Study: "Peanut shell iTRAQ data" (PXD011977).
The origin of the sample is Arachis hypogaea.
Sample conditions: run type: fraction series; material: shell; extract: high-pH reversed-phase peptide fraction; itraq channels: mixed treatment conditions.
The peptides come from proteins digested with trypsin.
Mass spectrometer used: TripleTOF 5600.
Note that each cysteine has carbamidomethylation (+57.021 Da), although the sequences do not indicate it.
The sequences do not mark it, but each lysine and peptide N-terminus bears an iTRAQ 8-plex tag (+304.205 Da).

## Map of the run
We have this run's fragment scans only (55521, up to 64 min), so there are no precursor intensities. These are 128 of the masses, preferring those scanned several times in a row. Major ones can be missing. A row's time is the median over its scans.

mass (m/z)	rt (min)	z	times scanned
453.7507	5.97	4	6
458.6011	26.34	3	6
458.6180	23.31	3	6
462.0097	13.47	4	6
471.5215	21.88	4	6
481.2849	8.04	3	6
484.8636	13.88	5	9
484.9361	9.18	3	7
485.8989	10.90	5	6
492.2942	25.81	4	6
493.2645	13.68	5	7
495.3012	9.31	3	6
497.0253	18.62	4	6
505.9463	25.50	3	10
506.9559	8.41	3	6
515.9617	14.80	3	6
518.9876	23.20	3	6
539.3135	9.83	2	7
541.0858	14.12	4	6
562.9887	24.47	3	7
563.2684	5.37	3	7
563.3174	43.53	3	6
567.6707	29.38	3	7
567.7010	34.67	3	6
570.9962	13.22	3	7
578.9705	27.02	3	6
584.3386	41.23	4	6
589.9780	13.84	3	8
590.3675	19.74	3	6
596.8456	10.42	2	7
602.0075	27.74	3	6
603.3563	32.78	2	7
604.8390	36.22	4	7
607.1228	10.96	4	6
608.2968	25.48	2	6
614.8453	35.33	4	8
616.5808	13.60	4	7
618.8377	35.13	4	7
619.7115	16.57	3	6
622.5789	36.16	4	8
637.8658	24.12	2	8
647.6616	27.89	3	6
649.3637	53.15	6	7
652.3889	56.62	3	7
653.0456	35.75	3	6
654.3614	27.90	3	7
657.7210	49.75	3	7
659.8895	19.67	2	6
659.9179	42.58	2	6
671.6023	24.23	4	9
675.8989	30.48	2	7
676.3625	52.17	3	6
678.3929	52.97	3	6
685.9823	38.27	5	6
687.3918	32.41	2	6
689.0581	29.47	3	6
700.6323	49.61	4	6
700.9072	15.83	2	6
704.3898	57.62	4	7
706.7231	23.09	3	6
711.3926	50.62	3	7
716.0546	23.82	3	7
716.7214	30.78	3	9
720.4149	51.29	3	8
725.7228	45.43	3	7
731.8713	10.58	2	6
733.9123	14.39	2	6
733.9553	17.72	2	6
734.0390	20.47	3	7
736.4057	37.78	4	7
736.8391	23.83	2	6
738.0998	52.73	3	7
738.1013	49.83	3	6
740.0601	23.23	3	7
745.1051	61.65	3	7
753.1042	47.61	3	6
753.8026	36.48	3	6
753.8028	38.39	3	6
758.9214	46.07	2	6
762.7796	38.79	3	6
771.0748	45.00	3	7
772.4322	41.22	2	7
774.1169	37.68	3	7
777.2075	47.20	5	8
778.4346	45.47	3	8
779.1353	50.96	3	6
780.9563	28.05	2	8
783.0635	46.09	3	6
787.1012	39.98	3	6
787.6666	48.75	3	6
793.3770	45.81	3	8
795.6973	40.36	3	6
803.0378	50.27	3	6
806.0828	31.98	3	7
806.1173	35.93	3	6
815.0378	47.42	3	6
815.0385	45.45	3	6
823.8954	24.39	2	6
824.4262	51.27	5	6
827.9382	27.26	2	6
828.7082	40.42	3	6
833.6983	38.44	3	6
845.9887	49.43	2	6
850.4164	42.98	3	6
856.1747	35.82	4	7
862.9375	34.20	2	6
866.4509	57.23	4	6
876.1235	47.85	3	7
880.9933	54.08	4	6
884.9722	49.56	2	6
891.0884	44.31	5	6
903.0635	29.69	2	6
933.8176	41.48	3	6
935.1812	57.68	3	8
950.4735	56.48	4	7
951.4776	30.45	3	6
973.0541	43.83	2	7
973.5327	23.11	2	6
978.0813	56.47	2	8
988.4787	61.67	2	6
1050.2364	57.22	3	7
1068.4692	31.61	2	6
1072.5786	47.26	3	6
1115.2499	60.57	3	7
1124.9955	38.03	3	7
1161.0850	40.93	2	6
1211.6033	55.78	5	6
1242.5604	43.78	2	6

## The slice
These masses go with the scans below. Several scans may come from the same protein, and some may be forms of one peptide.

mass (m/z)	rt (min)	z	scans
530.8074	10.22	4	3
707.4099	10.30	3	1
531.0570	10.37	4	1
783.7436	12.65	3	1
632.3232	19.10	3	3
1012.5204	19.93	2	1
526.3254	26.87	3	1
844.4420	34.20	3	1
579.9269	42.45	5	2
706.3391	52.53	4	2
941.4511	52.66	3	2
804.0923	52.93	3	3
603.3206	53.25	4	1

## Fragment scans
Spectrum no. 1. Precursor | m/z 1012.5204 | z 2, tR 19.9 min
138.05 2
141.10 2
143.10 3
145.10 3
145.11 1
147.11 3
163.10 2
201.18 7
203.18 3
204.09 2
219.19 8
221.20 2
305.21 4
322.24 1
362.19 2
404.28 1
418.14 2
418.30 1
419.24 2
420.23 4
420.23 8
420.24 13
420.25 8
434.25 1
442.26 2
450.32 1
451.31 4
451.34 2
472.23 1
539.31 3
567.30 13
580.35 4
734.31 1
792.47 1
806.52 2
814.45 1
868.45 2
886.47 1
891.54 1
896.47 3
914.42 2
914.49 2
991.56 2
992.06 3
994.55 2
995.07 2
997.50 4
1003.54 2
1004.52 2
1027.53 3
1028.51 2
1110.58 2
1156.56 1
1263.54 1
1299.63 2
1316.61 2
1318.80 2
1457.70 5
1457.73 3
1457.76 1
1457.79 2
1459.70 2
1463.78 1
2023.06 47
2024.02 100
Peaks accounted for: 2024.02 prec, 420.24 b1, 567.30 b2, 580.35 y2, 997.50 y5, 1027.53 b6, 1457.73 y9, 539.31 a2, 1110.58 y6, 868.45 y4, 1316.61 b8
First choice: DFPSYIECQEK, 0.99

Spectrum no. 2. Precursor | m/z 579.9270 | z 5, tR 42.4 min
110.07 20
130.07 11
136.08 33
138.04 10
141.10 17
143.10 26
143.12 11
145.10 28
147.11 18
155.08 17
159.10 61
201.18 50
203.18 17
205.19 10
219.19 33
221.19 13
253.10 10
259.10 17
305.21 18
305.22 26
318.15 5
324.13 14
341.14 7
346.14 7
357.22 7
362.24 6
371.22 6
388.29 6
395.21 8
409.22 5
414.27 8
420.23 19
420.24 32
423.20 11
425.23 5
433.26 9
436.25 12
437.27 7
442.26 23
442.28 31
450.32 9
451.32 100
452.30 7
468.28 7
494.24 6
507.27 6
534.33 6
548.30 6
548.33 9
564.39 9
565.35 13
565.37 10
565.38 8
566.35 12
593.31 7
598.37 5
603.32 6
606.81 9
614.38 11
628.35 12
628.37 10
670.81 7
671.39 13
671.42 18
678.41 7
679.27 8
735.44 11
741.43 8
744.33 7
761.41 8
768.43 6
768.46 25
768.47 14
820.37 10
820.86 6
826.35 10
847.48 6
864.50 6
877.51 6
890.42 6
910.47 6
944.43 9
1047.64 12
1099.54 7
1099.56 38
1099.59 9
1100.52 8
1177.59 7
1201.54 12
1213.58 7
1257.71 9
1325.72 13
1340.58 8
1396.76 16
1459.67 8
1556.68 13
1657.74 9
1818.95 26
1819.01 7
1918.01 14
Peaks accounted for: 451.32 y1, 1099.56 b7, 136.08 imm(Y), 442.28 b1, 1818.95 b14, 768.46 y4, 110.07 imm(H), 305.21 cleaved tag, 1396.76 b10, 324.13 int(AHD), 1918.01 b15, 671.39 y3, 1325.72 b9, 628.35 b2, 614.38 y2, 423.20 int(VAHD), 606.81 b8++, 741.43 b3, 761.41 b19+++, 414.27 a1, 864.50 y5-NH3, 371.22 b3++, 318.15 int(PGY)
First choice: HWIGGEDILAVAHDVPIPGYK, 0.99

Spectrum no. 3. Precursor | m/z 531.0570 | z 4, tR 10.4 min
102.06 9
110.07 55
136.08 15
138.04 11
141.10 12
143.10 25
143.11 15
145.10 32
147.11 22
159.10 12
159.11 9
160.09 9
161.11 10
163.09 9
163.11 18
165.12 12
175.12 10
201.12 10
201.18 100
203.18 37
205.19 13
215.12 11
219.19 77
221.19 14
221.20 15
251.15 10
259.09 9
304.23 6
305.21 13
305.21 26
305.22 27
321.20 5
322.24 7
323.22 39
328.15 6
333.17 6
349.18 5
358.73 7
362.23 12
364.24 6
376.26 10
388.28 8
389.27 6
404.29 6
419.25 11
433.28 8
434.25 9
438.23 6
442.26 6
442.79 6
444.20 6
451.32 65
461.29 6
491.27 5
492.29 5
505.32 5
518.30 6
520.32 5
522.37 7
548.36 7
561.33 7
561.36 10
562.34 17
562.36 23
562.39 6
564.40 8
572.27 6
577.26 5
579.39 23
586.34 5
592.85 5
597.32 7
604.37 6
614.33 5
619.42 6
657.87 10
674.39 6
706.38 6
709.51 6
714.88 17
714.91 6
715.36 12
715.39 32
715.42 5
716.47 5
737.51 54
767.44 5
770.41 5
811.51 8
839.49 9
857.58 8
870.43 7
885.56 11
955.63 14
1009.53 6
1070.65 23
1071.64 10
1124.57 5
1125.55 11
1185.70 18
Peaks accounted for: 451.32 y1, 737.51 b1, 715.39 b7++, 305.21 cleaved tag, 1070.65 b4, 562.36 y2-NH3, 579.39 y2, 1185.70 b5, 955.63 b3, 657.87 b6++, 102.06 imm(E), 709.51 a1, 442.79 b2++, 706.38 b7-H2O++
First choice: KFADN(+0.98)EDLQK, 0.70 or KFADNEDLQK at M+1, 0.25
Either deamidation, or the instrument picked a heavier isotope.

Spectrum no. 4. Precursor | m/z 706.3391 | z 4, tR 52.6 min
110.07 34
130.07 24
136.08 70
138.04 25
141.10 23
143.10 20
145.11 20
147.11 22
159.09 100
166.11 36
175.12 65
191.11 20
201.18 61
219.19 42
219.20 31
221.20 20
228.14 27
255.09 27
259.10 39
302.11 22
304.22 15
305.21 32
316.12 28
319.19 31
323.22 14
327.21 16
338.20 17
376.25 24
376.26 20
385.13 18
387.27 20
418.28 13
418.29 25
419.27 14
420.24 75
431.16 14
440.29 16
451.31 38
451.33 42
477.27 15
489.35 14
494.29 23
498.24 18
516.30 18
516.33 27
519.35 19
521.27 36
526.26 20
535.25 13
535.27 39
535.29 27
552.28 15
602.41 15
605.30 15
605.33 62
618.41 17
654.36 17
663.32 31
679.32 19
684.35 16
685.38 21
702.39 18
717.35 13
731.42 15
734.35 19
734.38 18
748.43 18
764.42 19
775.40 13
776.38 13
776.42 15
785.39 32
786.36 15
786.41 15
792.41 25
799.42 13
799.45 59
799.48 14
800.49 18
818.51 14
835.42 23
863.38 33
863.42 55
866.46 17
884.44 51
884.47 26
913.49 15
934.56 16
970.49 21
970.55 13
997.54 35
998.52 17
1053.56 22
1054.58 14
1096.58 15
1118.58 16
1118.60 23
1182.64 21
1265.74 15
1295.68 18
Peaks accounted for: 159.09 imm(W), 420.24 b1, 175.12 y1, 605.33 b3, 799.45 y6, 863.42 b5, 835.42 a5, 1053.56 y9-CH4SO, 685.38 y5-NH3, 970.49 y8, 387.27 y3, 734.35 b4, 1295.68 y11-CH4SO, 702.39 y5, 477.27 b2, 913.49 y7, 717.35 b4-NH3
First choice: DGQEEVAEDWLEM(+15.99)GNPWEIVR, 0.98

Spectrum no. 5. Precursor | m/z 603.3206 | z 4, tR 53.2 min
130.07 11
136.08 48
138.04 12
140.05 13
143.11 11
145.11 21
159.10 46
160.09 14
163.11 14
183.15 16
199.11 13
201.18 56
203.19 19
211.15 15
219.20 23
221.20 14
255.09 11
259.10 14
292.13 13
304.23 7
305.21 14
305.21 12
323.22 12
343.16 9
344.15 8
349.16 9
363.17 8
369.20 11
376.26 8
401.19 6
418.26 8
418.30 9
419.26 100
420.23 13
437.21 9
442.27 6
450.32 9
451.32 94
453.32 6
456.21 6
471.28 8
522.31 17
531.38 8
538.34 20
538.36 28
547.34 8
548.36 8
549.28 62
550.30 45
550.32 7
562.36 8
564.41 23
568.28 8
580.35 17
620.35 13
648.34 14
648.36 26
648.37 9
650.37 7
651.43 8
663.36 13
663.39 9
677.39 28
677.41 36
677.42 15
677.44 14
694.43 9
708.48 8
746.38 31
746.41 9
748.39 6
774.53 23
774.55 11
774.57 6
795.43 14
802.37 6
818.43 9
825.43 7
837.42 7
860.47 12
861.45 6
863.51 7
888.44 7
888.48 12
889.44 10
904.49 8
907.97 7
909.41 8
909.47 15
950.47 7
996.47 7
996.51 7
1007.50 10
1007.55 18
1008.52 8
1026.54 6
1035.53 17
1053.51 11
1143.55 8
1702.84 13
Peaks accounted for: 451.32 y1, 549.28 b2, 136.08 imm(Y), 677.41 y3, 648.36 b3, 580.35 y2, 909.47 b5, 795.43 b4, 620.35 a3, 420.23 b1, 305.21 cleaved tag, 1143.55 b7, 562.36 y2-H2O, 996.51 b6, 863.51 y4
First choice: DEVFNSFYQLWPEK, 0.99

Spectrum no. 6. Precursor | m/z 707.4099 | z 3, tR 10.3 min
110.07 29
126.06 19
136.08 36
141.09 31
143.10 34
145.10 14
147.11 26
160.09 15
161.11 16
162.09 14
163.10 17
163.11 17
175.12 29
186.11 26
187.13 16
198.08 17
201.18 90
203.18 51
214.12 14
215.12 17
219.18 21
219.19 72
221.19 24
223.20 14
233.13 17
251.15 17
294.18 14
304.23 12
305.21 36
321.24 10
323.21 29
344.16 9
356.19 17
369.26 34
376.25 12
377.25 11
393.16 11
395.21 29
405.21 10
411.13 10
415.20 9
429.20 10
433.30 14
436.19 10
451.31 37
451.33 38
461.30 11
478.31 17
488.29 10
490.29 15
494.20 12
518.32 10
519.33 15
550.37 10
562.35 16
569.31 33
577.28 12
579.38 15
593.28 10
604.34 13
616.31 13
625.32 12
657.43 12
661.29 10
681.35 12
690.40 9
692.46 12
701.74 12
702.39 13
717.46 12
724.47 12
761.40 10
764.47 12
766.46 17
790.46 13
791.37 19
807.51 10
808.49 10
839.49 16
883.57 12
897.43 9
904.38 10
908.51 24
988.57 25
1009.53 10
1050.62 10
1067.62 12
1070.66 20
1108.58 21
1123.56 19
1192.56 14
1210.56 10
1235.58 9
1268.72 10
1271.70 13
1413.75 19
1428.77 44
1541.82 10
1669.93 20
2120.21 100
Peaks accounted for: 2120.21 prec, 1428.77 b7, 369.26 b1++, 1070.66 b4, 1669.93 b9, 478.31 b3++, 562.35 y2-NH3, 579.38 y2, 790.46 y4-NH3, 692.46 y3, 701.74 prec-NH3+++, 1541.82 b8
First choice: KFADNEDLQK, 0.90

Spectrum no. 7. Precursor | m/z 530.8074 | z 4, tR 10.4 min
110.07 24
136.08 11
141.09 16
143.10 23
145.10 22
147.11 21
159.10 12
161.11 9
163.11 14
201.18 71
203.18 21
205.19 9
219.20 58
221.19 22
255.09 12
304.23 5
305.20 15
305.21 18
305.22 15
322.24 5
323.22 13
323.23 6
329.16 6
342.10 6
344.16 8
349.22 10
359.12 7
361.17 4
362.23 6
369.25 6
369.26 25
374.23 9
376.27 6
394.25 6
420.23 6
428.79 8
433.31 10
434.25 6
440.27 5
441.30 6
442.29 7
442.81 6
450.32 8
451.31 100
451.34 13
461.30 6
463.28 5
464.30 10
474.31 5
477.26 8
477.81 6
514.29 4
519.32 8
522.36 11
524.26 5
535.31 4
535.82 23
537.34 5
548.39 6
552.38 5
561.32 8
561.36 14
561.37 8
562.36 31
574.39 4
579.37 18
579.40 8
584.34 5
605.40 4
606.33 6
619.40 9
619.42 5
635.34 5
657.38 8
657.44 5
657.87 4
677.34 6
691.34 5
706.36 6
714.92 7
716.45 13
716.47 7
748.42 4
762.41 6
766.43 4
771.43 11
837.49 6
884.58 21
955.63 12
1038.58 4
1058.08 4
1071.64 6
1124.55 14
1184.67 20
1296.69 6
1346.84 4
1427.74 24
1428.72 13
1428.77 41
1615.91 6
Peaks accounted for: 451.31 y1, 1428.77 b7, 562.36 y2-NH3, 369.26 b1++, 535.82 b4++, 884.58 b2, 1184.67 b5, 579.37 y2, 955.63 b3, 771.43 b8++, 433.31 y1-H2O, 657.38 b6++, 359.12 int(DNE), 706.36 b7-NH3++, 762.41 b8-H2O++, 1296.69 b6-NH3, 584.34 b5-NH3++
First choice: KFADNEDLQK, 0.99

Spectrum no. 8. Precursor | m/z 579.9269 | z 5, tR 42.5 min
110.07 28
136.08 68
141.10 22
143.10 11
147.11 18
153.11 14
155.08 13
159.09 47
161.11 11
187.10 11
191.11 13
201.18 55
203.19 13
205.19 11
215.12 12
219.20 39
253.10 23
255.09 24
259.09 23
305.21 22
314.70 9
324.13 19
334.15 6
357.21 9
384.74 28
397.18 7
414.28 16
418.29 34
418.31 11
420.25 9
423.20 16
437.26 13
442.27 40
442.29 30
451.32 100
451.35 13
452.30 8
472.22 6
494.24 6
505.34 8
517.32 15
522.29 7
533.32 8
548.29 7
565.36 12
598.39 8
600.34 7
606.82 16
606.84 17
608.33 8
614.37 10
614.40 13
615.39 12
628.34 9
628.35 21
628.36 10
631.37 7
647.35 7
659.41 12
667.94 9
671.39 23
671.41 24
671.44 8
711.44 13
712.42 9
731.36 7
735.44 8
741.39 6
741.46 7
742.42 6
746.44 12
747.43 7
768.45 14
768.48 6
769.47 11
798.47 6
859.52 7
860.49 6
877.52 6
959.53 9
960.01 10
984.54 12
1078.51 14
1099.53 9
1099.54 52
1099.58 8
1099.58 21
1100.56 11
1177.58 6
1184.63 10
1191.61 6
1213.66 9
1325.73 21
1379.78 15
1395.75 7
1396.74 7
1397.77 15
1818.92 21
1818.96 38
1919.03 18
Same precursor as scan 2 and at about the same time. Recurring here: that scan's b2, b7, b8++, b9, b10, b14, y1 and y4.
Peaks accounted for: 451.32 y1, 136.08 imm(Y), 1099.54 b7, 159.09 imm(W), 442.27 b1, 1818.96 b14, 110.07 imm(H), 384.74 y4++, 671.41 y3, 628.35 b2, 1325.73 b9, 324.13 int(AHD), 414.28 a1, 606.82 b8++, 423.20 int(VAHD), 768.45 y4, 959.53 b15++, 600.34 a2, 1396.74 b10, 798.47 b4, 742.42 b18+++
First choice: HWIGGEDILAVAHDVPIPGYK, 0.99

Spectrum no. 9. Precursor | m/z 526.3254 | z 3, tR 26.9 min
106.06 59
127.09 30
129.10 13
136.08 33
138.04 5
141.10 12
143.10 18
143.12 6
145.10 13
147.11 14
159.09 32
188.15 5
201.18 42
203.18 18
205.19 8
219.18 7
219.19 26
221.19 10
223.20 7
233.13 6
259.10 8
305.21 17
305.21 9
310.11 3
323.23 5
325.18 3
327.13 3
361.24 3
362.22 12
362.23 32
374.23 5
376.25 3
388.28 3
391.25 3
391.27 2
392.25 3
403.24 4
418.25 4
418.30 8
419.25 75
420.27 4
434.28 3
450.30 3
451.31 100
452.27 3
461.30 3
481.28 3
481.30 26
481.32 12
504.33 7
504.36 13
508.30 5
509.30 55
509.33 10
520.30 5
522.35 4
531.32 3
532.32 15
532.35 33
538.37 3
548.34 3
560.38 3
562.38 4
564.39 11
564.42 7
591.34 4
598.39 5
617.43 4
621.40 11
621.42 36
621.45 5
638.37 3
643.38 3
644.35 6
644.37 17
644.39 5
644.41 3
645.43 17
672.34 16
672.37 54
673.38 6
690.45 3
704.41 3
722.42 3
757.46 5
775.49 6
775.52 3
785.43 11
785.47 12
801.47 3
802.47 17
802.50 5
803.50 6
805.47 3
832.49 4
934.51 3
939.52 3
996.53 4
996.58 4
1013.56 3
Peaks accounted for: no assignments
First choice: not identified

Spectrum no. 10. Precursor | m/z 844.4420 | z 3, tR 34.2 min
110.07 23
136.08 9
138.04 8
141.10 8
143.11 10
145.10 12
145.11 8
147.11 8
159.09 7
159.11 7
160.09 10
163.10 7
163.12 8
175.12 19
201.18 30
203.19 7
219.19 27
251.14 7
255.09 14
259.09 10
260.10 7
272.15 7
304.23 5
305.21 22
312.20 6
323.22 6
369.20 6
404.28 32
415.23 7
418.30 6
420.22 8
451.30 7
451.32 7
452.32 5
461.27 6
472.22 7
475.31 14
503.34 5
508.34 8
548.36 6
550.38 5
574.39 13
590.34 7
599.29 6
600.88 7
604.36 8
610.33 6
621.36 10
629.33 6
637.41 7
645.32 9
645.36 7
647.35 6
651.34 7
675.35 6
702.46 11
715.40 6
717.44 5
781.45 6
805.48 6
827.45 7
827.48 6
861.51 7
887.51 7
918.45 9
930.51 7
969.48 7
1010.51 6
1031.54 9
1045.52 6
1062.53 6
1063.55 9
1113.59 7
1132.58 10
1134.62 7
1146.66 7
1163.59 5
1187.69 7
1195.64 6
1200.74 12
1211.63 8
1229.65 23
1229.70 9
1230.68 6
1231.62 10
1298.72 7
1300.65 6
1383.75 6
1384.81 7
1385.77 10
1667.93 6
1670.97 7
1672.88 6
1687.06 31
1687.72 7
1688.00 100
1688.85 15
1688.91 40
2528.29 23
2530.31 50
Peaks accounted for: 404.28 b1, 1229.65 y10, 110.07 imm(H), 305.21 cleaved tag, 175.12 y1, 475.31 b2, 574.39 b3, 702.46 b4, 1132.58 y9, 918.45 y7, 1031.54 y8, 1211.63 y10-H2O, 930.51 b6-NH3, 675.35 y11-NH3++, 1300.65 b9, 1045.52 b7-NH3, 1163.59 b8
First choice: VAVQMNDTHPTLCIPELMR at M+2, 0.98

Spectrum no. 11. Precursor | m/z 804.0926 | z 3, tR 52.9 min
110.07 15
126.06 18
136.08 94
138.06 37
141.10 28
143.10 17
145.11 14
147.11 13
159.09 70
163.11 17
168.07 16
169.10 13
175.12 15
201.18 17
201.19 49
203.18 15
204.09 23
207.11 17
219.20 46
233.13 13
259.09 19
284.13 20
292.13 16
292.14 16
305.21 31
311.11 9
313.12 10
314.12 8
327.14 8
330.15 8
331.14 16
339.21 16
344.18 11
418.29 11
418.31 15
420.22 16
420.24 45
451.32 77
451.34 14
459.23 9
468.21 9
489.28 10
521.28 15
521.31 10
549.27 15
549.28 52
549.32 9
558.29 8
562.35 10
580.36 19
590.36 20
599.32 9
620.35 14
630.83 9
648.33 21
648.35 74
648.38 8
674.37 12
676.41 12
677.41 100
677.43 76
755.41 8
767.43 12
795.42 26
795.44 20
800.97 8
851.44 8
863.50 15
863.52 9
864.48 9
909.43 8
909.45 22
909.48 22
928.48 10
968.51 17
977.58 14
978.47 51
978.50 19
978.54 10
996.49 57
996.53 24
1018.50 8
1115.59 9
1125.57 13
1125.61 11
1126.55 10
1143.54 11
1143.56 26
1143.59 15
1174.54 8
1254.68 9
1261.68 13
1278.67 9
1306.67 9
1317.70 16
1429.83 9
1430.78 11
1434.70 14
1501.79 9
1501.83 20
Same neutral mass as scan 5, in a different charge state and at about the same time. The peaks in common include scan 5's b4, b5, b6, b7, y1, y2, y3 and y4.
Peaks accounted for: 677.41 y3, 136.08 imm(Y), 451.32 y1, 648.35 b3, 159.09 imm(W), 996.49 b6, 549.28 b2, 978.47 b6-H2O, 420.24 b1, 305.21 cleaved tag, 795.42 b4, 1143.56 b7, 909.45 b5, 580.36 y2, 292.13 int(YQ), 339.21 y3++, 863.50 y4, 521.28 a2, 620.35 a3, 1434.70 b9, 1125.57 b7-H2O, 767.43 a4, 1126.55 b7-NH3, 562.35 y2-H2O, 1501.79 y9
First choice: DEVFNSFYQLWPEK, 0.99

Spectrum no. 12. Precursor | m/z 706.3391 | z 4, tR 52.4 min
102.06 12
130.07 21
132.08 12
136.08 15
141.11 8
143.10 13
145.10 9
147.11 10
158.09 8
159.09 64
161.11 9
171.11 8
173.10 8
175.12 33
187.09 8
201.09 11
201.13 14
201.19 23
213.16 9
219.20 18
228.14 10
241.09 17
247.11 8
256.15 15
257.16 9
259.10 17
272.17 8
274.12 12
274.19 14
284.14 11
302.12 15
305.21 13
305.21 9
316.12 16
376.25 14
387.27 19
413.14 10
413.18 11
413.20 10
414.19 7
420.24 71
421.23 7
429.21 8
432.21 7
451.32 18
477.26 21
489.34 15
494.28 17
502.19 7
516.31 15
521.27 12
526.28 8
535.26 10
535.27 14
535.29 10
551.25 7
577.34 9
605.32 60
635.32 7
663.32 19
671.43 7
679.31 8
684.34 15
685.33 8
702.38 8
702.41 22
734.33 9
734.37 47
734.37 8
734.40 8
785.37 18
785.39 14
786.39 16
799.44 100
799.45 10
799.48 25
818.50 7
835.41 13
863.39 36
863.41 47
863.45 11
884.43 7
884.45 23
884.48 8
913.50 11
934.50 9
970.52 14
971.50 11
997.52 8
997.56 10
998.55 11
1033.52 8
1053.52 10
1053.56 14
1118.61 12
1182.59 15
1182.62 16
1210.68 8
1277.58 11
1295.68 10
Same precursor as scan 4 and at about the same time. Shared peaks include that scan's b2, b3, b4, b5, y1, y3, y6 and y7.
Peaks accounted for: 799.44 y6, 420.24 b1, 159.09 imm(W), 605.32 b3, 734.37 b4, 863.41 b5, 175.12 y1, 702.41 y5, 477.26 b2, 387.27 y3, 316.12 int(AED), 516.31 y4, 1182.59 y10-CH4SO, 970.52 y8, 1053.56 y9-CH4SO, 274.19 y2, 913.50 y7, 1277.58 b9, 1295.68 y11-CH4SO, 577.34 a3, 257.16 y2-NH3, 158.09 y1-NH3, 1033.52 b7, 502.19 int(AEDW)
First choice: DGQEEVAEDWLEM(+15.99)GNPWEIVR, 0.98

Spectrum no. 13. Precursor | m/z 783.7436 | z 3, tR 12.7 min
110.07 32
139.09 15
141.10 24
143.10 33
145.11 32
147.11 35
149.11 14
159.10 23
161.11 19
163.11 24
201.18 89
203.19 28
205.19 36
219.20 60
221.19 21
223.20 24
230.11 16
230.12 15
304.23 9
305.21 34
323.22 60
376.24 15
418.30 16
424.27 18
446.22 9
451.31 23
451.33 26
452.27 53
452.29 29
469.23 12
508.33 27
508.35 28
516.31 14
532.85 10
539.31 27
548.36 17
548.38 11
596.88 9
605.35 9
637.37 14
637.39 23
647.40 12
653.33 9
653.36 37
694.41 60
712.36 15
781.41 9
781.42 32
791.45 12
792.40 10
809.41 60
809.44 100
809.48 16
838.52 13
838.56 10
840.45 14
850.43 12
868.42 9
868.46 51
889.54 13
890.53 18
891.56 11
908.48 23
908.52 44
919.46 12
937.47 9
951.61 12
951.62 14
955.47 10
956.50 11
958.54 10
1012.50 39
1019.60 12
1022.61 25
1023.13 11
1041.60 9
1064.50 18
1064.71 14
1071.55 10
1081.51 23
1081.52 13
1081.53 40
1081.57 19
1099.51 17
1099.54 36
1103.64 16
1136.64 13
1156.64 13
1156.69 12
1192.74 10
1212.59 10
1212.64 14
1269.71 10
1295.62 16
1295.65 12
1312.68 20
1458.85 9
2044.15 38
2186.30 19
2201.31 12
Peaks accounted for: no assignments
First choice: unidentified

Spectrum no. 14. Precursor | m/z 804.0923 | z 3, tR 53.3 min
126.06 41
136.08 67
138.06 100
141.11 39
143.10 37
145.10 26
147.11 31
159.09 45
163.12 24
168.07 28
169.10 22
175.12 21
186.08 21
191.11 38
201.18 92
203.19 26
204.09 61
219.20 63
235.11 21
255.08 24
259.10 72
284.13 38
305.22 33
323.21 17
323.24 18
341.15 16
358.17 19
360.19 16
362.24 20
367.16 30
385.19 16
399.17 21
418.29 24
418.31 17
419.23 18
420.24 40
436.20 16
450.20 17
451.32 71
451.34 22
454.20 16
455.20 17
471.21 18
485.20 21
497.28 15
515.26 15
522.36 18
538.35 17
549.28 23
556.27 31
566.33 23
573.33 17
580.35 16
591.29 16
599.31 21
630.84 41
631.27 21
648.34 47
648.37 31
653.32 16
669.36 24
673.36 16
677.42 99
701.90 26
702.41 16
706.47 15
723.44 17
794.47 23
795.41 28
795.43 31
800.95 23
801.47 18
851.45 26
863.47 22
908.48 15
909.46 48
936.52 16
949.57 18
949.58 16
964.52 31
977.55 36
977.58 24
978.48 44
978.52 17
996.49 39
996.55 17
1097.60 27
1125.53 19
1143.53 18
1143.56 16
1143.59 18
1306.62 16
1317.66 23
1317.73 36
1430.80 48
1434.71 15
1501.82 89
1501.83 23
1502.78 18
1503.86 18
Same precursor as scan 11 and at about the same time. Shared peaks include that scan's b5, b6, b7, b9, y1, y2, y3 and y9.
Peaks accounted for: 677.42 y3, 1501.82 y9, 451.32 y1, 136.08 imm(Y), 909.46 b5, 648.34 b3, 159.09 imm(W), 978.48 b6-H2O, 420.24 b1, 996.49 b6, 305.22 cleaved tag, 795.43 b4, 549.28 b2, 1125.53 b7-H2O, 580.35 y2, 1143.56 b7, 1306.62 b8, 1434.71 b9
First choice: DEVFNSFYQLWPEK, 0.99

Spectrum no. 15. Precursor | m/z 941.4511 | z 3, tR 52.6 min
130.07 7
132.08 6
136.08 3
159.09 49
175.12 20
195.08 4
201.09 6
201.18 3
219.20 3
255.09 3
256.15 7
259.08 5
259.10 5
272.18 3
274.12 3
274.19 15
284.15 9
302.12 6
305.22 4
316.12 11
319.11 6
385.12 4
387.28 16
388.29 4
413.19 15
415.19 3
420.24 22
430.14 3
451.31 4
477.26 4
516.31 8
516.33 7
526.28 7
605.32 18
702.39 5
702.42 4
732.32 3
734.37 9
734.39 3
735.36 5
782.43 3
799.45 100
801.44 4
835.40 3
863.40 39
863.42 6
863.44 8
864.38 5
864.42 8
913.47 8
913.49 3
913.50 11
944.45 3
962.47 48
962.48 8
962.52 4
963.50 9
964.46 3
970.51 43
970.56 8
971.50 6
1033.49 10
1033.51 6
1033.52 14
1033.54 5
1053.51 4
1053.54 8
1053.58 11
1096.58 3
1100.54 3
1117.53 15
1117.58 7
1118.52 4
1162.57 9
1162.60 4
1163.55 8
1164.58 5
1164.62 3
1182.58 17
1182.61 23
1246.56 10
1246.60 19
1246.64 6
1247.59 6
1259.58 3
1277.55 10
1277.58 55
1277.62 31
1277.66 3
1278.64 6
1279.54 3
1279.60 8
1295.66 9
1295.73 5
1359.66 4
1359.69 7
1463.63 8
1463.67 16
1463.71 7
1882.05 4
The same neutral mass as scan 4, at another charge and at about the same time. Shared peaks include that scan's b3, b5, y1, y3, y5, y6, y7 and y8.
Peaks accounted for: 799.45 y6, 1277.58 b9, 159.09 imm(W), 962.47 b6, 970.51 y8, 863.40 b5, 420.24 b1, 175.12 y1, 1246.60 y10, 605.32 b3, 1463.67 b10, 387.28 y3, 1117.53 y9, 274.19 y2, 316.12 int(AED), 734.37 b4, 1162.57 b8, 516.31 y4, 1033.51 b7, 319.11 int(M(+15.99)GN), 702.39 y5, 1359.66 y11, 477.26 b2, 305.22 cleaved tag, 782.43 y6-NH3, 913.49 y7, 1259.58 b9-H2O, 944.45 b6-H2O
First choice: DGQEEVAEDWLEM(+15.99)GNPWEIVR, 0.99

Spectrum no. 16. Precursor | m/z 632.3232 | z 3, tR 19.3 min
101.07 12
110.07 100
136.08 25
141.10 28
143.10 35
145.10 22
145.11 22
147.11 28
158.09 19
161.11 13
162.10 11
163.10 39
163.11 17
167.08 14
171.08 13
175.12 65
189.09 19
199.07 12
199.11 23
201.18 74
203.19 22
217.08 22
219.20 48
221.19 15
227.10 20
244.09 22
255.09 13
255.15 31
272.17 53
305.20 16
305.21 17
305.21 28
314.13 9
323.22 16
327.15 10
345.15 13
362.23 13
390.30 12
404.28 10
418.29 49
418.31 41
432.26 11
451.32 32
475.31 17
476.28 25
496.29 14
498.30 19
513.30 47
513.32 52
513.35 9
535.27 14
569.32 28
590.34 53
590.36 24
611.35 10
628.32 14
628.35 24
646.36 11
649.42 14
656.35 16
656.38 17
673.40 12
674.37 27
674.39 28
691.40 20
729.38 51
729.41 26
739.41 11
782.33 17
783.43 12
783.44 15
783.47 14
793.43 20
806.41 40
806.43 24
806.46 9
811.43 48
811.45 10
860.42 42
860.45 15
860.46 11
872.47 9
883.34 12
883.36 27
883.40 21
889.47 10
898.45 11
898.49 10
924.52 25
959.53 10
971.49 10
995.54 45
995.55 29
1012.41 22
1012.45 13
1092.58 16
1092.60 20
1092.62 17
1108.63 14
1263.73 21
Peaks accounted for: 175.12 y1, 590.34 b3, 272.17 y2, 513.32 y4, 729.38 y6, 418.29 b1, 860.42 y7, 806.41 b5, 255.15 y2-NH3, 628.35 y5, 691.40 b4, 158.09 y1-NH3, 475.31 b2, 305.21 cleaved tag, 496.29 y4-NH3, 390.30 a1, 101.07 imm(Q), 889.47 b6-H2O
First choice: LGDTDTQMTDQLPR, 0.99

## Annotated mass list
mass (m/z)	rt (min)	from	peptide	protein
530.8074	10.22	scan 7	KFADNEDLQK	Alpha-1,4 glucan phosphorylase (A0A445B2U3)
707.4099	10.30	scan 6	KFADNEDLQK	Alpha-1,4 glucan phosphorylase (A0A445B2U3)
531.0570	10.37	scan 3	KFADN(+0.98)EDLQK (uncertain)	Alpha-1,4 glucan phosphorylase (A0A445B2U3)
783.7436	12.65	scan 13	unlabelled	-
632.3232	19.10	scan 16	LGDTDTQMTDQLPR	CHD3-type chromatin-remodeling factor PICKLE (A0A444X676)
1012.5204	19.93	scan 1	DFPSYIECQEK	Alpha-1,4 glucan phosphorylase (A0A445B2U3)
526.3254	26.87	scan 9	unlabelled	-
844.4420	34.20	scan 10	VAVQMNDTHPTLCIPELMR at M+2	Alpha-1,4 glucan phosphorylase (A0A445B2U3)
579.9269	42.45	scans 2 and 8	HWIGGEDILAVAHDVPIPGYK	Alpha-1,4 glucan phosphorylase (A0A445B2U3)
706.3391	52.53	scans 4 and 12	DGQEEVAEDWLEM(+15.99)GNPWEIVR	Alpha-1,4 glucan phosphorylase (A0A445B2U3)
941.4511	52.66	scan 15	DGQEEVAEDWLEM(+15.99)GNPWEIVR	Alpha-1,4 glucan phosphorylase (A0A445B2U3)
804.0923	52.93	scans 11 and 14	DEVFNSFYQLWPEK	Alpha-1,4 glucan phosphorylase (A0A445B2U3)
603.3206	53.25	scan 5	DEVFNSFYQLWPEK	Alpha-1,4 glucan phosphorylase (A0A445B2U3)

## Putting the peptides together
- Scans 1, 2, 3, 4, 5, 6, 7, 8, 10, 11, 12, 14 and 15: 6 peptides of Alpha-1,4 glucan phosphorylase (Ahy_A10g047551, A0A445B2U3). These scans cover residues 252-272, 294-314, 409-427, 607-620, 666-675 and 924-934 of its 981 residues.